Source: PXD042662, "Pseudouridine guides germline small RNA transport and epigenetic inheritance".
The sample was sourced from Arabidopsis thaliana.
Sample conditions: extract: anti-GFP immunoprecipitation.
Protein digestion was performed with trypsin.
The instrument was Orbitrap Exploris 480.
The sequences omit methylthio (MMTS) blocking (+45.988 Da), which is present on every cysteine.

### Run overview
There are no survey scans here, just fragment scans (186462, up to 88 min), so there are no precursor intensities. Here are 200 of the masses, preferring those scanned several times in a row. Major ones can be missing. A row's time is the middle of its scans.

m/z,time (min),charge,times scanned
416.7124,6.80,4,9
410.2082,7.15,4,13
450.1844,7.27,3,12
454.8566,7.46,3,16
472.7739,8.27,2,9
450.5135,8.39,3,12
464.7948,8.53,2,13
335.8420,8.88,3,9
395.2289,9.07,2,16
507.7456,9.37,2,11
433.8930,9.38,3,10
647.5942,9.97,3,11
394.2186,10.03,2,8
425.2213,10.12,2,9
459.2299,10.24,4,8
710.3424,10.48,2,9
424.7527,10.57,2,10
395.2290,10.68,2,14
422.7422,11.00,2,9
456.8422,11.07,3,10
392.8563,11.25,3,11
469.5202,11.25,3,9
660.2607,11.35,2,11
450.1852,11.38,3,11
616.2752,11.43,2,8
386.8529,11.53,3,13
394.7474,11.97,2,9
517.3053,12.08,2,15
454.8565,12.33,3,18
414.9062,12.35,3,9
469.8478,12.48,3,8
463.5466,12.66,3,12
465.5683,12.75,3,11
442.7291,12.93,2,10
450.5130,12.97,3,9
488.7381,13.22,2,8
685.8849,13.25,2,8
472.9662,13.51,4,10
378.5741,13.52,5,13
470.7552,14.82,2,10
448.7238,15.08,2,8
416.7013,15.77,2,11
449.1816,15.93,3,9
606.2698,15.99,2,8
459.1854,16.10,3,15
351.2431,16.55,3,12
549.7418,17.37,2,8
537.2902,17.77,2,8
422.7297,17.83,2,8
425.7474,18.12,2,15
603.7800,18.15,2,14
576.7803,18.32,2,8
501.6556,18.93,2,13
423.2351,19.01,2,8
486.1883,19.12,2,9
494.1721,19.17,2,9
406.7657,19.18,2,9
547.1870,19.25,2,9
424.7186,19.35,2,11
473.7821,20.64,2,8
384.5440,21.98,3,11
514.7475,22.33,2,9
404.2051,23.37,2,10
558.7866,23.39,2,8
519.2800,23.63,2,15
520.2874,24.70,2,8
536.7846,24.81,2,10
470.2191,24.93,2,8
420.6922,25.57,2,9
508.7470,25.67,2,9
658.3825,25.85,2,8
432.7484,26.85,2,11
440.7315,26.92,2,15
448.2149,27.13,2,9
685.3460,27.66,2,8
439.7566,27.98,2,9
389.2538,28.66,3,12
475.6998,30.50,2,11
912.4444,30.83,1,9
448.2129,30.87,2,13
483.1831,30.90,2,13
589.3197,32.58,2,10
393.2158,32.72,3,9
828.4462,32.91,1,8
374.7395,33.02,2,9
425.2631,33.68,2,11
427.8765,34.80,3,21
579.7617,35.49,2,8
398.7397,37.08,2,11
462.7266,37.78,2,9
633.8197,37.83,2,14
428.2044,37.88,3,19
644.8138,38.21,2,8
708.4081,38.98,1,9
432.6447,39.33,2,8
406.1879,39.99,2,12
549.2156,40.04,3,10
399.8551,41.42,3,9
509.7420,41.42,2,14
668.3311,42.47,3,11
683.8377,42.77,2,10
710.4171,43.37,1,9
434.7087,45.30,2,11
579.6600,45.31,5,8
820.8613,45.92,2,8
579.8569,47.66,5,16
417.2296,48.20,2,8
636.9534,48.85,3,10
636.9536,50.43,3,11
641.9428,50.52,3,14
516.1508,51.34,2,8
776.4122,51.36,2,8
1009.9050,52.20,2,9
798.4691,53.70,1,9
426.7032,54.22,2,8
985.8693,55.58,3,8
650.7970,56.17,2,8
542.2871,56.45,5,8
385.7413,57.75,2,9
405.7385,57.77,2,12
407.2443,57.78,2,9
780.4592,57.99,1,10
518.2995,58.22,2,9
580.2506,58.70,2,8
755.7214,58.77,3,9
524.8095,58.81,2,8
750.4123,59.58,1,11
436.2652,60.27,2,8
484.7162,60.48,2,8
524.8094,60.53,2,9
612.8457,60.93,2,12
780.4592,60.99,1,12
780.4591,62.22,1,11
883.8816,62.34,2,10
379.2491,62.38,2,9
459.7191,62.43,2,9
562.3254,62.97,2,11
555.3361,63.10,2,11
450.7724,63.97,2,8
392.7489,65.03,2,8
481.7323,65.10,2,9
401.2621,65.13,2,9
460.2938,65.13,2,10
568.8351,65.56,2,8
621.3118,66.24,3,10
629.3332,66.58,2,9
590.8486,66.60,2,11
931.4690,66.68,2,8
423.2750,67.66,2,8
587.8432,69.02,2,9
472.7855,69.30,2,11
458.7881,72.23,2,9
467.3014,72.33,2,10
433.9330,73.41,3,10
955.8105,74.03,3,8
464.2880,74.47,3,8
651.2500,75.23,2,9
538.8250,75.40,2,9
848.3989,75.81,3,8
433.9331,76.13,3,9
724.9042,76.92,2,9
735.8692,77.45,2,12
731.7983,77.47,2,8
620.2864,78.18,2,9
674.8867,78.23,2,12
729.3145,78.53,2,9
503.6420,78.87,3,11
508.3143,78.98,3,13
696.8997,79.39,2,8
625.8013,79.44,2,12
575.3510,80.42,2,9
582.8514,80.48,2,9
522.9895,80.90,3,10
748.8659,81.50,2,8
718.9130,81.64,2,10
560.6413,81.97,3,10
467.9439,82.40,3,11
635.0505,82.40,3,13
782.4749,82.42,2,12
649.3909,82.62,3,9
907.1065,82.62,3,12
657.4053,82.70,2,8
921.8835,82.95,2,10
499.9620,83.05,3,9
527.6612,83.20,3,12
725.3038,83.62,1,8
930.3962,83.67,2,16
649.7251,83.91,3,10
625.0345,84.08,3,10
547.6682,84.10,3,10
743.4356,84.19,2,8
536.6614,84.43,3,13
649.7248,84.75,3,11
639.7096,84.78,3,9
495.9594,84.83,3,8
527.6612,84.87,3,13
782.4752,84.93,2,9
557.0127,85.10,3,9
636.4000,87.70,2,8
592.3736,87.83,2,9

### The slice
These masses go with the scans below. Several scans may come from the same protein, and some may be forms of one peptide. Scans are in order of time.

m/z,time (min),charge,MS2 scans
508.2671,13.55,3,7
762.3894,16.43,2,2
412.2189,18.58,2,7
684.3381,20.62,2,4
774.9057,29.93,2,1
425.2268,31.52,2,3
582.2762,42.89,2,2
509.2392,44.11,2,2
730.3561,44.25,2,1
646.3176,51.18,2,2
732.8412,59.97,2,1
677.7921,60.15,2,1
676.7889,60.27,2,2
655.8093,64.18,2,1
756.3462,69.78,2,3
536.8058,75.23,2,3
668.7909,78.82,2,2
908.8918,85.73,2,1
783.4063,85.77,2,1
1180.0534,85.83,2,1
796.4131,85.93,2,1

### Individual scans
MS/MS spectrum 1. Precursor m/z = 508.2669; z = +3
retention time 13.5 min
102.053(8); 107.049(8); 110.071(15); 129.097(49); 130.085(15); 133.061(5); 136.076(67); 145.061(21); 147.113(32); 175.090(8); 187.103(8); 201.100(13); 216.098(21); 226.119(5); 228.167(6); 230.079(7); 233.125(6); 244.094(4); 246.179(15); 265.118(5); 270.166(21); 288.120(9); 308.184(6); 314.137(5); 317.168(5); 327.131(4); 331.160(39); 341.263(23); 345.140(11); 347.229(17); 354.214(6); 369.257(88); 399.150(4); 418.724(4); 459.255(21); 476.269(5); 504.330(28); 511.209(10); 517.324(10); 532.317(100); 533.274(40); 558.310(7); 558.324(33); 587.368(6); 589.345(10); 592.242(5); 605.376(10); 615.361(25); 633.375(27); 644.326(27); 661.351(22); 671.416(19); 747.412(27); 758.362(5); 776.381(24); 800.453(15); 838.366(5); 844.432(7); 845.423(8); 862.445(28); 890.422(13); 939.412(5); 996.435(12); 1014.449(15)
Match: RLVYTNDQGETVK
Est. probability: 99%
Protein: Ferredoxin--NADP reductase, leaf isozyme 2, chloroplastic (LFNR2, Q8W493)
Peak assignments:
147.113 y1
246.179 y2
347.229 y3
476.269 y4
661.351 y6
776.381 y7
890.422 y8
369.257 b3
532.317 b4
633.375 b5
747.412 b6
862.445 b7
130.085 y1-NH3
644.326 y6-NH3
758.362 y7-H2O
615.361 b5-H2O
308.184 b5-H2O²⁺
844.432 b7-H2O
845.423 b7-NH3
341.263 a3
504.330 a4
605.376 a5
216.098 TN internal
230.079 ND internal
244.094 DQ internal
265.118 YT internal
288.120 GET internal
136.076 immonium Y

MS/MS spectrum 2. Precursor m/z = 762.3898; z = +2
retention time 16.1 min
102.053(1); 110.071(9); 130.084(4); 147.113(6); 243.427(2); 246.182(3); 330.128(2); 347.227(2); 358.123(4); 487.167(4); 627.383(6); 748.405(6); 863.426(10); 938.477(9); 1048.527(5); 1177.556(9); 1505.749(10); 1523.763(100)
Compared with scan 1, this peptide measures about 0.99 Da heavier. Recurring here: that scan's y1, y2 and y3. Shifted by that mass: scan 1's b6 to 748.405, b7 to 863.426.
Match: RLVYTN(deam)DQGETVK
Est. probability: 85%
Alternative assignments: anything else (15%)
Protein: Ferredoxin--NADP reductase, leaf isozyme 2, chloroplastic (LFNR2, Q8W493)
Peak assignments:
147.113 y1
246.182 y2
347.227 y3
748.405 b6
863.426 b7
1177.556 b10
130.084 y1-NH3
1523.763 p

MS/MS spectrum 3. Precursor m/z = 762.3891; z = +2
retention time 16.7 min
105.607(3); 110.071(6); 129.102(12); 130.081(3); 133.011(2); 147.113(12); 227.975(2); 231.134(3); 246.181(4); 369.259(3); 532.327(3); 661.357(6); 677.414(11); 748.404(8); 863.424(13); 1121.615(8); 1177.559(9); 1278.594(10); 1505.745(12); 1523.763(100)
The same precursor as scan 2. Recurring here: that scan's b6, b7, b10, y1 and y2.
Match: RLVYTN(deam)DQGETVK
Est. probability: 98%
Protein: Ferredoxin--NADP reductase, leaf isozyme 2, chloroplastic (LFNR2, Q8W493)
Peak assignments:
147.113 y1
246.181 y2
661.357 y6
369.259 b3
532.327 b4
748.404 b6
863.424 b7
1177.559 b10
1278.594 b11
129.102 y1-H2O
1523.763 p

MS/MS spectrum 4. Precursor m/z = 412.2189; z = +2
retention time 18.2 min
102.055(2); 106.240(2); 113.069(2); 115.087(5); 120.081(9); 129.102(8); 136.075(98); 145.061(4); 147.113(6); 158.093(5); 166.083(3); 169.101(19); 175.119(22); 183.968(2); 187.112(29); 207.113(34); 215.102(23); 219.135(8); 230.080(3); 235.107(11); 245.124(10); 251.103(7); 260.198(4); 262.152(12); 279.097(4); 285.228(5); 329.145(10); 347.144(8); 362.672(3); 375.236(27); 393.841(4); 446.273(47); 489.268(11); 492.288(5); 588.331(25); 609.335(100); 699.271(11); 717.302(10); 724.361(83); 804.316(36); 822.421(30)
Match: VDYAISR
Est. probability: 99%
Protein: Ferredoxin--NADP reductase, leaf isozyme 2, chloroplastic (LFNR2, Q8W493)
Peak assignments:
175.119 y1
262.152 y2
375.236 y3
446.273 y4
609.335 y5
724.361 y6
215.102 b2
158.093 y1-NH3
245.124 y2-NH3
207.113 YA-CO internal
235.107 YA internal
251.103 DY-CO internal
279.097 DY internal
136.075 immonium Y

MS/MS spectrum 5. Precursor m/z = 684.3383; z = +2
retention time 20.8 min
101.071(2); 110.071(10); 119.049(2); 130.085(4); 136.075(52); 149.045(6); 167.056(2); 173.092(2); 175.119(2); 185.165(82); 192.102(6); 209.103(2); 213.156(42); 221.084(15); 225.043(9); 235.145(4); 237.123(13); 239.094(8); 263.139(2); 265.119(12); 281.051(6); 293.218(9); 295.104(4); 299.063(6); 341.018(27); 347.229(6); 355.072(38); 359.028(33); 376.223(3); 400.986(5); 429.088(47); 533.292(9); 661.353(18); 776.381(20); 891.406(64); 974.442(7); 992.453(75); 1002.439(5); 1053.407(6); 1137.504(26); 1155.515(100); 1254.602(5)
Against scan 1, this peptide measures about 155.12 Da lighter. Recurring here: that scan's y3, y6 and y7.
Match: LVYTN(deam)DQGETVK
Est. probability: 99%
Protein: Ferredoxin--NADP reductase, leaf isozyme 2, chloroplastic (LFNR2, Q8W493)
Peak assignments:
347.229 y3
533.292 y5
661.353 y6
776.381 y7
891.406 y8
992.453 y9
1155.515 y10
376.223 b3
130.085 y1-NH3
974.442 y9-H2O
1137.504 y10-H2O
185.165 a2
235.145 VY-CO internal
237.123 YT-CO internal
263.139 VY internal
265.119 YT internal
101.071 immonium Q
136.075 immonium Y

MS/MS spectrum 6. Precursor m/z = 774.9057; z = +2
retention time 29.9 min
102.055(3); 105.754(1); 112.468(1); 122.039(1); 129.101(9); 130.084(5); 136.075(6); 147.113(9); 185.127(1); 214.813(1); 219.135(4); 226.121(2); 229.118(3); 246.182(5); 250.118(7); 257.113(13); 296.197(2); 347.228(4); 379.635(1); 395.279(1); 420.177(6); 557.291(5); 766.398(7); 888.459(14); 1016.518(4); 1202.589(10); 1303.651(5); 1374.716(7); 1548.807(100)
Against scan 1, the neutral mass is about 26.02 Da heavier. Shared peaks include that scan's y1, y2 and y3. Moved by the same mass: that scan's b3 to 395.279, b7 to 888.459.
Match: (+26)-RLVYTNDQGETVK
Est. probability: 80%
Alternative assignments: anything else (20%)
Protein: Ferredoxin--NADP reductase, leaf isozyme 2, chloroplastic (LFNR2, Q8W493), if the peptide is right
Peak assignments:
147.113 y1
246.182 y2
347.228 y3
395.279 b3
888.459 b7
1016.518 b8
1202.589 b10
1303.651 b11
129.101 y1-H2O
766.398 p-NH3²⁺
1548.807 p
102.055 immonium E
136.075 immonium Y

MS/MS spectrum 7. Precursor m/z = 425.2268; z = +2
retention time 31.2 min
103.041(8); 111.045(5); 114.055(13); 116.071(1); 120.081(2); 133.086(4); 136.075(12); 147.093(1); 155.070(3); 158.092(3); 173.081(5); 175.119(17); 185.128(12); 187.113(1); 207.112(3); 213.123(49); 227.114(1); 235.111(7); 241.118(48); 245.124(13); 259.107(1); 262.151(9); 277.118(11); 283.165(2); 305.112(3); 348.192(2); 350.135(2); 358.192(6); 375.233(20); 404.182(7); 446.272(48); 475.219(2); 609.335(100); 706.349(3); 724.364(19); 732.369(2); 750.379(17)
Compared with scan 4, the neutral mass is about 26.02 Da heavier. Shared peaks include that scan's y1, y2, y3, y4, y5 and y6. Moved by the same mass: scan 4's b2 to 241.118.
Match: (+26)-VDYAISR
Est. probability: 85%
Alternative assignments: anything else (15%)
Protein: Ferredoxin--NADP reductase, leaf isozyme 2, chloroplastic (LFNR2, Q8W493)
Peak assignments:
175.119 y1
262.151 y2
375.233 y3
446.272 y4
609.335 y5
724.364 y6
241.118 b2
404.182 b3
475.219 b4
158.092 y1-NH3
245.124 y2-NH3
706.349 y6-H2O
213.123 a2
185.128 AI internal
348.192 YAI internal
350.135 DYA internal
136.075 immonium Y

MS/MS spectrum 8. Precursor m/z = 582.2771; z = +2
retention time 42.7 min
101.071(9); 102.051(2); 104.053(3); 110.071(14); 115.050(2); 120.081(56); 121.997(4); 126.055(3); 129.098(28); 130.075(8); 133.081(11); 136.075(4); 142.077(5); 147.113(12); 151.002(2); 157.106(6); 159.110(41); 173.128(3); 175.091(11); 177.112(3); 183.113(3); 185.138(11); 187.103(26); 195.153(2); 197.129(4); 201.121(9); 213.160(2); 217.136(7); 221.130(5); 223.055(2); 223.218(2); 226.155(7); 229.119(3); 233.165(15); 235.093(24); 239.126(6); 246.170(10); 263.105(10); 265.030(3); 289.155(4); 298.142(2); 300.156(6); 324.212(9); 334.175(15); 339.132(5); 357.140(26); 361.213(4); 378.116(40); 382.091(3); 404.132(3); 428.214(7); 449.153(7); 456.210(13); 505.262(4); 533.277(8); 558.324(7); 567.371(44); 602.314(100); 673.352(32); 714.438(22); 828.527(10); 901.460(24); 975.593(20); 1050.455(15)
Match: LCDLAPGSDVK
Est. probability: 99%
Protein: Ferredoxin--NADP reductase, leaf isozyme 2, chloroplastic (LFNR2, Q8W493)
Peak assignments:
147.113 y1
505.262 y5
602.314 y6
673.352 y7
901.460 y9
1050.455 y10
378.116 b3
235.093 a2
300.156 DLA internal
357.140 PGSD internal
449.153 CDLA internal
456.210 PGSDV internal

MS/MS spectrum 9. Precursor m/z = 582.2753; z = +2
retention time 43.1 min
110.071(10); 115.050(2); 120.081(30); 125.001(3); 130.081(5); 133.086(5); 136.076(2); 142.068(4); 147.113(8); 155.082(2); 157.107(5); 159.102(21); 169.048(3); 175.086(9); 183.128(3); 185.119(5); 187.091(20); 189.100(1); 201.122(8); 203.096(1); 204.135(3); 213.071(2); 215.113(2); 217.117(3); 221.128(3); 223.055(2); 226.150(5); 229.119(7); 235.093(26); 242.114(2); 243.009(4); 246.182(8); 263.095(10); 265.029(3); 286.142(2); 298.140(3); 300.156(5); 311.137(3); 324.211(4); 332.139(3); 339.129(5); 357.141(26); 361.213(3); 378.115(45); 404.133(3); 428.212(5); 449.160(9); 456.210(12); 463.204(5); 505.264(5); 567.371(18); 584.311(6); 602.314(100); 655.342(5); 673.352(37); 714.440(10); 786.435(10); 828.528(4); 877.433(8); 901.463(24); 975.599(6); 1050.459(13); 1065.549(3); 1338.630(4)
The same precursor as scan 8 and at about the same time. Recurring here: scan 8's b3, y1, y5, y6, y7, y9 and y10.
Match: LCDLAPGSDVK
Est. probability: 99%
Protein: Ferredoxin--NADP reductase, leaf isozyme 2, chloroplastic (LFNR2, Q8W493)
Peak assignments:
147.113 y1
246.182 y2
361.213 y3
505.264 y5
602.314 y6
673.352 y7
786.435 y8
901.463 y9
1050.459 y10
378.115 b3
655.342 y7-H2O
235.093 a2
155.082 PG internal
201.122 DL-CO internal
229.119 DL internal
242.114 PGS internal
265.029 CD internal
300.156 DLA internal
357.141 PGSD internal
456.210 PGSDV internal

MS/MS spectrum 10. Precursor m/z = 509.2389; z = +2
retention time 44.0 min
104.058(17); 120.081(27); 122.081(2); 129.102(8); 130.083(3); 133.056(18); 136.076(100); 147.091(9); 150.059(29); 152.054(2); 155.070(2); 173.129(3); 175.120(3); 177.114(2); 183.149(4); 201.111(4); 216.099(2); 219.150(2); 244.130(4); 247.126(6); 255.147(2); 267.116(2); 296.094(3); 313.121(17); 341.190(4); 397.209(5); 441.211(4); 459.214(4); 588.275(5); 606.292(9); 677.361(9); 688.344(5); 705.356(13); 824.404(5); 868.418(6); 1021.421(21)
Match: KDNTFVYM
Est. probability: 99%
Protein: Ferredoxin--NADP reductase, leaf isozyme 2, chloroplastic (LFNR2, Q8W493) (or a close relative)
Peak assignments:
150.059 y1
313.121 y2
244.130 b2
459.214 b4
606.292 b5
705.356 b6
868.418 b7
441.211 b4-H2O
588.275 b5-H2O
677.361 a6
216.099 NT internal
120.081 immonium F
136.076 immonium Y

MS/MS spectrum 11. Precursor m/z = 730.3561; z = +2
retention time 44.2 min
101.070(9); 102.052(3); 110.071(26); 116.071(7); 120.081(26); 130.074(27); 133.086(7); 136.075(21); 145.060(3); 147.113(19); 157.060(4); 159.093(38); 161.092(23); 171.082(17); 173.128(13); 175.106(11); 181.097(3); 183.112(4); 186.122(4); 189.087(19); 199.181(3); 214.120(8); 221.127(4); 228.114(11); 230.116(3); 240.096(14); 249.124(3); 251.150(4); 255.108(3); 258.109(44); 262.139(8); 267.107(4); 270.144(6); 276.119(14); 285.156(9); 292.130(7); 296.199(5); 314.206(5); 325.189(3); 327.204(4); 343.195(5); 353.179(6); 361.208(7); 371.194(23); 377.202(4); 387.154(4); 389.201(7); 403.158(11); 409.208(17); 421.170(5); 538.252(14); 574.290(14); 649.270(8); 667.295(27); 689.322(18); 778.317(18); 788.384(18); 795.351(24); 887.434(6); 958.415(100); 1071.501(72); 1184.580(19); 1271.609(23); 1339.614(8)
Match: TSSLLYQEEFDK
Est. probability: 90%
Protein: Ferredoxin--NADP reductase, leaf isozyme 2, chloroplastic (LFNR2, Q8W493)
Peak assignments:
147.113 y1
262.139 y2
409.208 y3
538.252 y4
667.295 y5
795.351 y6
958.415 y7
1071.501 y8
1184.580 y9
1271.609 y10
189.087 b2
276.119 b3
389.201 b4
778.317 y6-NH3
258.109 b3-H2O
371.194 b4-H2O
161.092 a2
361.208 a4
292.130 YQ internal
296.199 SLL-H2O internal
314.206 SLL internal
403.158 YQE-H2O internal
421.170 YQE internal
101.070 immonium Q
120.081 immonium F
136.075 immonium Y

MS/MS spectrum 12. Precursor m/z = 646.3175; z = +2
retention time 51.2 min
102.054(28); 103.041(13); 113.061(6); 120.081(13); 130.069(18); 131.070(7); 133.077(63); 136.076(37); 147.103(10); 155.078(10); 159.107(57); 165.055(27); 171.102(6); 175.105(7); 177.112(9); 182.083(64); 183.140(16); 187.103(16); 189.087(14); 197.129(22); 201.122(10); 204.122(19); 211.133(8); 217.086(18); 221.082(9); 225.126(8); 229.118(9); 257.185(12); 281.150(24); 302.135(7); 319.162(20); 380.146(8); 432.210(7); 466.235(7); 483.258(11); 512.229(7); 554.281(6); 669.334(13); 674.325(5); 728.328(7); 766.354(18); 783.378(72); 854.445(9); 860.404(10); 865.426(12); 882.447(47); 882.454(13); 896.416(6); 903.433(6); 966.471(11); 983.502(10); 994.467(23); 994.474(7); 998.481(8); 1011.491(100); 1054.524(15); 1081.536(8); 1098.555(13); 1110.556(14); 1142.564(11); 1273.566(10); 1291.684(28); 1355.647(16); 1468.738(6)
Match: (+26)-KAEQWNVEVY
Est. probability: 60%
Alternative assignments: anything else (40%)
Protein: Ferredoxin--NADP reductase, leaf isozyme 2, chloroplastic (LFNR2, Q8W493), if the peptide is right
Peak assignments:
182.083 y1
281.150 y2
483.258 b4
669.334 b5
783.378 b6
882.447 b7
1011.491 b8
1110.556 b9
466.235 b4-NH3
766.354 b6-NH3
865.426 b7-NH3
994.467 b8-NH3
102.054 immonium E
136.076 immonium Y

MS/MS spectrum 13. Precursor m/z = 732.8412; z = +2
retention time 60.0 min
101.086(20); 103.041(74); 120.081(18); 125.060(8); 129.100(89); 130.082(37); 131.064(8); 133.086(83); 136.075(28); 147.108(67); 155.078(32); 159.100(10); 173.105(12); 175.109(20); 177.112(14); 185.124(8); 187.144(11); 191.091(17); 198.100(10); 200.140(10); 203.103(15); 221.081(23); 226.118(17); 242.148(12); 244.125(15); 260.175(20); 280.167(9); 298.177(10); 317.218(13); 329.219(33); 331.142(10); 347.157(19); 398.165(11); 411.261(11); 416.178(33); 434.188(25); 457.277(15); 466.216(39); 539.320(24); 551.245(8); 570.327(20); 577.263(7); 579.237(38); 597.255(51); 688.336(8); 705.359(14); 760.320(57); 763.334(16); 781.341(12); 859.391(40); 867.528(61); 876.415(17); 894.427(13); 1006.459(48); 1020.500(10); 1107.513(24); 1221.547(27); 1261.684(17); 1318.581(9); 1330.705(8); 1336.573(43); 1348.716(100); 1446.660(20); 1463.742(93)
Relative to scan 10, the neutral mass is about 447.20 Da heavier. Recurring here: that scan's b6. Moved by the same mass: that scan's y1 to 597.255 (y5 here), y2 to 760.320 (y6 here).
Match: KDNTFVYMCGLK
Est. probability: 99%
Protein: Ferredoxin--NADP reductase, leaf isozyme 2, chloroplastic (LFNR2, Q8W493) (or a close relative)
Peak assignments:
317.218 y3
466.216 y4
597.255 y5
760.320 y6
859.391 y7
1006.459 y8
1107.513 y9
1221.547 y10
1336.573 y11
705.359 b6
1318.581 b11
226.118 b2-H2O
688.336 b6-NH3
120.081 immonium F
136.075 immonium Y

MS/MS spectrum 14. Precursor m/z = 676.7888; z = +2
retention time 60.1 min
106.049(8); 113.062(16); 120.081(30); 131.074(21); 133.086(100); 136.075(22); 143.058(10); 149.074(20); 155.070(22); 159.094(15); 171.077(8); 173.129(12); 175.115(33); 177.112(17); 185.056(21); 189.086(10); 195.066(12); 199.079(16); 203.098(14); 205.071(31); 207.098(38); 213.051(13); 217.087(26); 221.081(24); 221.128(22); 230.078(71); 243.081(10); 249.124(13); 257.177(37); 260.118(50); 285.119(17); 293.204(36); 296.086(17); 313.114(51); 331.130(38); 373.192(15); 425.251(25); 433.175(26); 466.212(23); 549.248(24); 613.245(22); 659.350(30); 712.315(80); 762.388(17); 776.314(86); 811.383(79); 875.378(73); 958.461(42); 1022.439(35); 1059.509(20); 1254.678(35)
Match: DNTFVYM(ox)CGLK
Est. probability: 99%
Protein: Ferredoxin--NADP reductase, leaf isozyme 2, chloroplastic (LFNR2, Q8W493) (or a close relative)
Peak assignments:
466.212 y4
613.245 y5
776.314 y6
875.378 y7
1022.439 y8
230.078 b2
331.130 b3
549.248 y5-CH4SO
712.315 y6-CH4SO
811.383 y7-CH4SO
213.051 b2-NH3
313.114 b3-H2O
120.081 immonium F
136.075 immonium Y

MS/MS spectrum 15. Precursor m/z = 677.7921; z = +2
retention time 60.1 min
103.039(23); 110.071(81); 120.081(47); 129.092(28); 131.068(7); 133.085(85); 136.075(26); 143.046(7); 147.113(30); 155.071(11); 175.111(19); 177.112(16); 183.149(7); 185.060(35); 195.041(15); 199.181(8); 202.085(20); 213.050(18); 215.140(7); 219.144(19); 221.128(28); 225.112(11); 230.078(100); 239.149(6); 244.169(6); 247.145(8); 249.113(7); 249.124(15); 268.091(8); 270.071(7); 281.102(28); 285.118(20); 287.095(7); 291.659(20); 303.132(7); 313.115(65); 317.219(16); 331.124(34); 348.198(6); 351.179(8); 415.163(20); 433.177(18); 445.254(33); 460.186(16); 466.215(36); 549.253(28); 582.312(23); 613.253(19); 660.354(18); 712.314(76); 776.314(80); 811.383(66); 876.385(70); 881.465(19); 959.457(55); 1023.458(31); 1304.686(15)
Match: DNTFVYM(ox)CGLK selected as M+2
Est. probability: 99%
Protein: Ferredoxin--NADP reductase, leaf isozyme 2, chloroplastic (LFNR2, Q8W493) (or a close relative)
Peak assignments:
147.113 y1
317.219 y3
466.215 y4
613.253 y5
776.314 y6
230.078 b2
331.124 b3
549.253 y5-CH4SO
712.314 y6-CH4SO
811.383 y7-CH4SO
213.050 b2-NH3
313.115 b3-H2O
460.186 b4-H2O
202.085 a2
303.132 a3
120.081 immonium F
136.075 immonium Y

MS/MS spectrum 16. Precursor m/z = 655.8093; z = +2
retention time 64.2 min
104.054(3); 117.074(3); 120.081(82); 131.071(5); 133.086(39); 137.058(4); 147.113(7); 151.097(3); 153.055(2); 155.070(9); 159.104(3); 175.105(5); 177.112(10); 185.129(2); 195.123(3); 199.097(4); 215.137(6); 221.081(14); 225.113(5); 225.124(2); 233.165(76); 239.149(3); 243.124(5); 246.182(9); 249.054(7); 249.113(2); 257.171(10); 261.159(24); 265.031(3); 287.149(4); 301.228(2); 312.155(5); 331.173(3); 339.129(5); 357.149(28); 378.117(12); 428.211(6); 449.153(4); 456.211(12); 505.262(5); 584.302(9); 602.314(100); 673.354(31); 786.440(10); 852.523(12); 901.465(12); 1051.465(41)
Compared with scan 8, this peptide measures about 147.06 Da heavier. Shared peaks include scan 8's y1, y5, y6, y7 and y9.
Match: FLCDLAPGSDVK
Est. probability: 99%
Protein: Ferredoxin--NADP reductase, leaf isozyme 2, chloroplastic (LFNR2, Q8W493)
Peak assignments:
147.113 y1
246.182 y2
505.262 y5
602.314 y6
673.354 y7
786.440 y8
901.465 y9
261.159 b2
584.302 y6-H2O
233.165 a2
185.129 LA internal
265.031 CD internal
378.117 LCD internal
449.153 CDLA internal
456.211 PGSDV internal
120.081 immonium F

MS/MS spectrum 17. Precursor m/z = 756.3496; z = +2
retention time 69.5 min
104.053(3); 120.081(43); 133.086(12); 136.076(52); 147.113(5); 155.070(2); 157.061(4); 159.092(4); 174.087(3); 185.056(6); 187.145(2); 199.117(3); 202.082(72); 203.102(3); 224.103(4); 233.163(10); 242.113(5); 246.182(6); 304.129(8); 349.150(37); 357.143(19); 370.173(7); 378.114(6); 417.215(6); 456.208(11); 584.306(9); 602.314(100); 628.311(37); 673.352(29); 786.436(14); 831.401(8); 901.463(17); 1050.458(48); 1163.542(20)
Against scan 16, the neutral mass is about 201.08 Da heavier. Shared peaks include that scan's y1, y2, y6, y7, y8 and y9.
Match: SNFLCDLAPGSDVK
Est. probability: 99%
Protein: Ferredoxin--NADP reductase, leaf isozyme 2, chloroplastic (LFNR2, Q8W493)
Peak assignments:
147.113 y1
246.182 y2
602.314 y6
673.352 y7
786.436 y8
901.463 y9
1050.458 y10
1163.542 y11
202.082 b2
349.150 b3
584.306 y6-H2O
185.056 b2-NH3
174.087 a2
224.103 PGS-H2O internal
242.113 PGS internal
357.143 PGSD internal
378.114 LCD internal
456.208 PGSDV internal
120.081 immonium F

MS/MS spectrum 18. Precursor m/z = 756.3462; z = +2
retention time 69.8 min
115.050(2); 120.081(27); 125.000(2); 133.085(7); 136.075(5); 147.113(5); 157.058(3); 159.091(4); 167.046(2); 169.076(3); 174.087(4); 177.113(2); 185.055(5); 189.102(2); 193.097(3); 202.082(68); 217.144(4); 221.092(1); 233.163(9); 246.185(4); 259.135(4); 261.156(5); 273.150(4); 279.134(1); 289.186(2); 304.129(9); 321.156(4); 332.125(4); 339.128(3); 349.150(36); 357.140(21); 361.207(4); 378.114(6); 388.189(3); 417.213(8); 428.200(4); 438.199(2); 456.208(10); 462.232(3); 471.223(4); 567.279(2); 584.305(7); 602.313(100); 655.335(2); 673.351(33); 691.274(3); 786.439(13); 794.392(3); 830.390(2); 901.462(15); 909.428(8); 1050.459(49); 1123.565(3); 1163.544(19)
The same precursor as scan 17 and at about the same time. Recurring here: that scan's b3, y1, y6, y7, y8, y9, y10 and y11.
Match: SNFLCDLAPGSDVK
Est. probability: 99%
Protein: Ferredoxin--NADP reductase, leaf isozyme 2, chloroplastic (LFNR2, Q8W493)
Peak assignments:
147.113 y1
361.207 y3
602.313 y6
673.351 y7
786.439 y8
901.462 y9
1050.459 y10
1163.544 y11
202.082 b2
349.150 b3
462.232 b4
584.305 y6-H2O
655.335 y7-H2O
185.055 b2-NH3
332.125 b3-NH3
174.087 a2
321.156 a3
357.140 PGSD internal
378.114 LCD internal
456.208 PGSDV internal
120.081 immonium F

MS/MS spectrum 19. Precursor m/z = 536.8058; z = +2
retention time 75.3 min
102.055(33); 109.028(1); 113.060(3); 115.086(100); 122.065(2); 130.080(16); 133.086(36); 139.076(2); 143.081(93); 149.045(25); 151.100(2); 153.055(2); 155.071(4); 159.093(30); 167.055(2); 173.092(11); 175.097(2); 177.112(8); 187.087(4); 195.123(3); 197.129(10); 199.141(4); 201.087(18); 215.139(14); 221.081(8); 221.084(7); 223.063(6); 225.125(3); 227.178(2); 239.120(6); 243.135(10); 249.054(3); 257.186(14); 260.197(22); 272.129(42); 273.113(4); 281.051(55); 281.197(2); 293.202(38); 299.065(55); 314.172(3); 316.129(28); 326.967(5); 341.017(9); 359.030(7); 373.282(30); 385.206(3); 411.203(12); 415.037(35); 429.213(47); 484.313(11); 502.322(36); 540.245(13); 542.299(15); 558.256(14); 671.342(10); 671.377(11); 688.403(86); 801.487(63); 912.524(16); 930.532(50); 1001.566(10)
Match: AAELWELLK
Est. probability: 99%
Protein: Ferredoxin--NADP reductase, leaf isozyme 2, chloroplastic (LFNR2, Q8W493)
Peak assignments:
260.197 y2
373.282 y3
502.322 y4
688.403 y5
801.487 y6
930.532 y7
1001.566 y8
143.081 b2
385.206 b4
484.313 y4-H2O
671.377 y5-NH3
912.524 y7-H2O
115.086 a2
173.092 AE-CO internal
201.087 AE internal
215.139 EL-CO internal
225.125 EL-H2O internal
243.135 EL internal
314.172 AEL internal
316.129 WE internal
411.203 ELW-H2O internal
429.213 ELW internal
542.299 LWEL internal
558.256 ELWE internal
102.055 immonium E
159.093 immonium W

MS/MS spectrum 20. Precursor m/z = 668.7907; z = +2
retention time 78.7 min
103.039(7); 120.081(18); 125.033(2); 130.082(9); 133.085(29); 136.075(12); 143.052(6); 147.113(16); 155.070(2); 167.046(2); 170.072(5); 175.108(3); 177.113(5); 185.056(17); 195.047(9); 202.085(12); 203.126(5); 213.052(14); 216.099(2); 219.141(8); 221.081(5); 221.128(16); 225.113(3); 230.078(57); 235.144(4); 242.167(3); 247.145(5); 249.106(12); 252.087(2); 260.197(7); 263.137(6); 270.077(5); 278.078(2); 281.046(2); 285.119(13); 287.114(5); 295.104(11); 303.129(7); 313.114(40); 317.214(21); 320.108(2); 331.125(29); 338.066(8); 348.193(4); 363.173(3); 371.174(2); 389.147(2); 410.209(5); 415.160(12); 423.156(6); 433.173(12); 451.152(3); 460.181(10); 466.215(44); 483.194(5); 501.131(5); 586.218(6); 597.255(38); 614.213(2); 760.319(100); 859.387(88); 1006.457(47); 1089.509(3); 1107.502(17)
Relative to scan 14, this peptide measures about 16.00 Da lighter. Recurring here: scan 14's b2, b3 and y4. Shifted by that mass: scan 14's y5 to 597.255, y6 to 760.319, y7 to 859.387, y8 to 1006.457.
Match: DNTFVYMCGLK
Est. probability: 99%
Protein: Ferredoxin--NADP reductase, leaf isozyme 2, chloroplastic (LFNR2, Q8W493) (or a close relative)
Peak assignments:
147.113 y1
260.197 y2
466.215 y4
597.255 y5
760.319 y6
859.387 y7
1006.457 y8
1107.502 y9
230.078 b2
331.125 b3
213.052 b2-NH3
313.114 b3-H2O
460.181 b4-H2O
202.085 a2
303.129 a3
216.099 NT internal
235.144 VY-CO internal
247.145 FV internal
263.137 VY internal
281.046 MC internal
320.108 CGL internal
338.066 MCG internal
348.193 TFV internal
410.209 FVY internal
451.152 MCGL internal
501.131 YMCG internal
120.081 immonium F
136.075 immonium Y

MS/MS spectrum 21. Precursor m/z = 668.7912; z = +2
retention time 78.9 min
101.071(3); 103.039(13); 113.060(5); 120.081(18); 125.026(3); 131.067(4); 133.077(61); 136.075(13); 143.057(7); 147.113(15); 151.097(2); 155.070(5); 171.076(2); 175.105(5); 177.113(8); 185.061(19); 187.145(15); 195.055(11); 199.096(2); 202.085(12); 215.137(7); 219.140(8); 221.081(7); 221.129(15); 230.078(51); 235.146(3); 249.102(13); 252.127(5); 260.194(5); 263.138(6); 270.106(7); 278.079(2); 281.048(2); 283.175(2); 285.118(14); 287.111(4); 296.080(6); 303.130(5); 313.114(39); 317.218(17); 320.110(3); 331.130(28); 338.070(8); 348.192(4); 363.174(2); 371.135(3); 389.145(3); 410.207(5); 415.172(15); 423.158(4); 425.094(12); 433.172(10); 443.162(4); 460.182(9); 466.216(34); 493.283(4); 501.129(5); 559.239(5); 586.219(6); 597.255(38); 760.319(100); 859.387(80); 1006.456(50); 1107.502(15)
Same precursor as scan 20 and at about the same time. Shared peaks include scan 20's y1, y2, y4, y5, y6, y7, y8 and y9.
Match: DNTFVYMCGLK
Est. probability: 99%
Protein: Ferredoxin--NADP reductase, leaf isozyme 2, chloroplastic (LFNR2, Q8W493) (or a close relative)
Peak assignments:
147.113 y1
260.194 y2
317.218 y3
466.216 y4
597.255 y5
760.319 y6
859.387 y7
1006.456 y8
1107.502 y9
230.078 b2
313.114 b3-H2O
460.182 b4-H2O
202.085 a2
303.130 a3
235.146 VY-CO internal
263.138 VY internal
320.110 CGL internal
348.192 TFV internal
410.207 FVY internal
501.129 YMCG internal
120.081 immonium F
136.075 immonium Y

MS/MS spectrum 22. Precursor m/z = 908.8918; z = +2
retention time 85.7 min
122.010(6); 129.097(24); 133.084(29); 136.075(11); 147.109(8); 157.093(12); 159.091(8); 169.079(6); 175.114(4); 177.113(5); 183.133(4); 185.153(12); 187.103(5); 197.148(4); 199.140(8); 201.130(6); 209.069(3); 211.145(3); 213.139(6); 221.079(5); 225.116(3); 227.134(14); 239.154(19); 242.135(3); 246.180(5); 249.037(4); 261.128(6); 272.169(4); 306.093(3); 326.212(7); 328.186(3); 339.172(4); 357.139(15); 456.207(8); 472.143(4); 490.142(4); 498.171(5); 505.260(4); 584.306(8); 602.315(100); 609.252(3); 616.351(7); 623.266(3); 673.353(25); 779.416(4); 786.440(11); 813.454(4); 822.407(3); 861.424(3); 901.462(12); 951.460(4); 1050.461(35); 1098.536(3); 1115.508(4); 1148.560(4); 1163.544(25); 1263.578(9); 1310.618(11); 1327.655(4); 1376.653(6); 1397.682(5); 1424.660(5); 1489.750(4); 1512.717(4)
Against scan 17, this peptide measures about 305.08 Da heavier. The peaks in common include that scan's y2, y6, y7, y8, y9, y10 and y11.
Match: GVCSNFLCDLAPGSDVK
Est. probability: 99%
Protein: Ferredoxin--NADP reductase, leaf isozyme 2, chloroplastic (LFNR2, Q8W493)
Peak assignments:
246.180 y2
505.260 y5
602.315 y6
673.353 y7
786.440 y8
901.462 y9
1050.461 y10
1163.544 y11
1310.618 y12
1424.660 y13
306.093 b3
584.306 y6-H2O
490.142 b5-NH3
357.139 PGSD internal
456.207 PGSDV internal

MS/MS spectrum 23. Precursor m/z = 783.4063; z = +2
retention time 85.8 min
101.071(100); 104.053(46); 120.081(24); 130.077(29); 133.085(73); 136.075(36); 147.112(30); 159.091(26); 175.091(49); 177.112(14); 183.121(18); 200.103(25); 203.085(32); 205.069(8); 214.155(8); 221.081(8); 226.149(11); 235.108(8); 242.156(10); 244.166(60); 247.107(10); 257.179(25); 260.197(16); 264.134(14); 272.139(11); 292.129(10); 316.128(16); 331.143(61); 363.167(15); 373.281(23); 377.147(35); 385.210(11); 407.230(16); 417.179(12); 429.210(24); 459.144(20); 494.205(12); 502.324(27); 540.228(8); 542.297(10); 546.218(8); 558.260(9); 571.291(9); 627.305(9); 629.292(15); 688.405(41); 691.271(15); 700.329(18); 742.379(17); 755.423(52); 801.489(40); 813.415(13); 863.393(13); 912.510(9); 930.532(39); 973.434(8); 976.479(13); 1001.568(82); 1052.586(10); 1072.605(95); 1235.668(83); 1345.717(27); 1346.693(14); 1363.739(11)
Relative to scan 19, this peptide measures about 493.20 Da heavier. Shared peaks include that scan's y2, y3, y4, y5, y6, y7 and y8.
Match: MAQYAAELWELLK
Est. probability: 99%
Protein: Ferredoxin--NADP reductase, leaf isozyme 2, chloroplastic (LFNR2, Q8W493)
Peak assignments:
147.112 y1
260.197 y2
373.281 y3
502.324 y4
688.405 y5
801.489 y6
930.532 y7
1001.568 y8
1072.605 y9
1235.668 y10
1363.739 y11
203.085 b2
331.143 b3
494.205 b4
1345.717 y11-H2O
1346.693 y11-NH3
175.091 a2
200.103 AQ internal
235.108 YA internal
264.134 QY-CO internal
292.129 QY internal
316.128 WE internal
363.167 AQY internal
385.210 AAEL internal
542.297 LWEL internal
558.260 ELWE internal
101.071 immonium Q
104.053 immonium M
136.075 immonium Y
159.091 immonium W

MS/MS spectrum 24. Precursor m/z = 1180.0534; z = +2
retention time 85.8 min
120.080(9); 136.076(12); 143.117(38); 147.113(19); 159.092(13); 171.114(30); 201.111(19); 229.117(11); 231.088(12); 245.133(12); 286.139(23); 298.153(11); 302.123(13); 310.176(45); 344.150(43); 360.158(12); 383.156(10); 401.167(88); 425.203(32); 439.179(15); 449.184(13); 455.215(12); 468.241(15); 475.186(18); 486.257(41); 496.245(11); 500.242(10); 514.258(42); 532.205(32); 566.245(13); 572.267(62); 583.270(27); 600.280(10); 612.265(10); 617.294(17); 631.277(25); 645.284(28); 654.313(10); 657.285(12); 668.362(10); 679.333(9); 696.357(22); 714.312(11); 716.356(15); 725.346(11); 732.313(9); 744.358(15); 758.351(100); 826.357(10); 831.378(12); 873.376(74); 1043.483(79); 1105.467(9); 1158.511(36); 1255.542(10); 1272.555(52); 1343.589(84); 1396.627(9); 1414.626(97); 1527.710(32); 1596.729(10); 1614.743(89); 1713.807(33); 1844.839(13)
Match: GIDDIMVSLAANDGIDWFDYK selected as M+1
Est. probability: 99%
Protein: Ferredoxin--NADP reductase, leaf isozyme 2, chloroplastic (LFNR2, Q8W493)
Peak assignments:
147.113 y1
310.176 y2
425.203 y3
572.267 y4
758.351 y5
873.376 y6
1043.483 y8
1158.511 y9
1272.555 y10
1343.589 y11
1414.626 y12
1527.710 y13
1614.743 y14
1713.807 y15
1844.839 y16
171.114 b2
286.139 b3
401.167 b4
645.284 b6
744.358 b7
1396.627 y12-H2O
1596.729 y14-H2O
383.156 b4-H2O
496.245 b5-H2O
143.117 a2
617.294 a6
229.117 ID internal
245.133 IM internal
360.158 DIM internal
449.184 DWF internal
475.186 DDIM internal
120.080 immonium F
136.076 immonium Y
159.092 immonium W

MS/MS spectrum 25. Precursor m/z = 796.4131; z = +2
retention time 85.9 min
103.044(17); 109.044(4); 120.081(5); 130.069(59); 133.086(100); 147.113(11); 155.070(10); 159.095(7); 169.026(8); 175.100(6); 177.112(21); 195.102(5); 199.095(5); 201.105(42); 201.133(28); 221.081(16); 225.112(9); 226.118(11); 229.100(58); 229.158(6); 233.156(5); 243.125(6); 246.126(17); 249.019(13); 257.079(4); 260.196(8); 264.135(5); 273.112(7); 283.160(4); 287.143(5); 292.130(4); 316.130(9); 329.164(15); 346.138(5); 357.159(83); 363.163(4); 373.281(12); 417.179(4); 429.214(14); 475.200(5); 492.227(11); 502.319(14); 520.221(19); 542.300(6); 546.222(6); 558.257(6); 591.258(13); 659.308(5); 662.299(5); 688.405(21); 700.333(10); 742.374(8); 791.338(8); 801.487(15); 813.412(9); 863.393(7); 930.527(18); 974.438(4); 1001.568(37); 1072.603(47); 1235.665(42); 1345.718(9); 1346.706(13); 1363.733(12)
Compared with scan 23, the neutral mass is about 26.01 Da heavier. The peaks in common include scan 23's y4, y5, y6, y7, y8, y9, y10 and y11. Moved by the same mass: that scan's b2 to 229.100, b3 to 357.159, b4 to 520.221.
Match: (+26)-MAQYAAELWELLK
Est. probability: 85%
Alternative assignments: anything else (15%)
Protein: Ferredoxin--NADP reductase, leaf isozyme 2, chloroplastic (LFNR2, Q8W493)
Peak assignments:
147.113 y1
260.196 y2
373.281 y3
502.319 y4
688.405 y5
801.487 y6
930.527 y7
1001.568 y8
1072.603 y9
1235.665 y10
1363.733 y11
229.100 b2
357.159 b3
520.221 b4
591.258 b5
662.299 b6
791.338 b7
1345.718 y11-H2O
1346.706 y11-NH3
130.069 a1
201.105 a2
329.164 a3
492.227 a4
264.135 QY-CO internal
292.130 QY internal
316.130 WE internal
363.163 AQY internal
429.214 ELW internal
542.300 LWEL internal
558.257 ELWE internal

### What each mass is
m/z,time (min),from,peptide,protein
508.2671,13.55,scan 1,RLVYTNDQGETVK,LFNR2
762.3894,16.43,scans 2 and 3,RLVYTN(deam)DQGETVK,LFNR2
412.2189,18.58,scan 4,VDYAISR,LFNR2
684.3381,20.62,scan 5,LVYTN(deam)DQGETVK,LFNR2
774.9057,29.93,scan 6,(+26)-RLVYTNDQGETVK (uncertain),"LFNR2, if the peptide is right"
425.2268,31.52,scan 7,(+26)-VDYAISR,LFNR2
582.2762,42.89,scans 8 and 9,LCDLAPGSDVK,LFNR2
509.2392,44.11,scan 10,KDNTFVYM,LFNR2 (or a close relative)
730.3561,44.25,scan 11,TSSLLYQEEFDK,LFNR2
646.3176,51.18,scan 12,(+26)-KAEQWNVEVY (uncertain),"LFNR2, if the peptide is right"
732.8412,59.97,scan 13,KDNTFVYMCGLK,LFNR2 (or a close relative)
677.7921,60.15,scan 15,DNTFVYM(ox)CGLK selected as M+2,LFNR2 (or a close relative)
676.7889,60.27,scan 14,DNTFVYM(ox)CGLK,LFNR2 (or a close relative)
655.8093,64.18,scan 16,FLCDLAPGSDVK,LFNR2
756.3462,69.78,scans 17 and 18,SNFLCDLAPGSDVK,LFNR2
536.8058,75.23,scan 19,AAELWELLK,LFNR2
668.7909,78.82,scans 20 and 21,DNTFVYMCGLK,LFNR2 (or a close relative)
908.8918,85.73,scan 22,GVCSNFLCDLAPGSDVK,LFNR2
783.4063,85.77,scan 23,MAQYAAELWELLK,LFNR2
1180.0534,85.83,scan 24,GIDDIMVSLAANDGIDWFDYK selected as M+1,LFNR2
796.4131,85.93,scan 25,(+26)-MAQYAAELWELLK,LFNR2

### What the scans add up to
- Scans 1, 2, 3, 4, 5, 7, 8, 9, 10, 11, 13, 14, 15, 16, 17, 18, 19, 20, 21, 22, 23, 24 and 25: 14 peptides of Ferredoxin--NADP reductase, leaf isozyme 2, chloroplastic (LFNR2, Q8W493). These scans cover residues 172-201, 262-273, 284-290, 306-330 and 335-355 of its 369 residues. 3 of the peptides could also come from a close relative. Scans 6 and 12 may belong here too.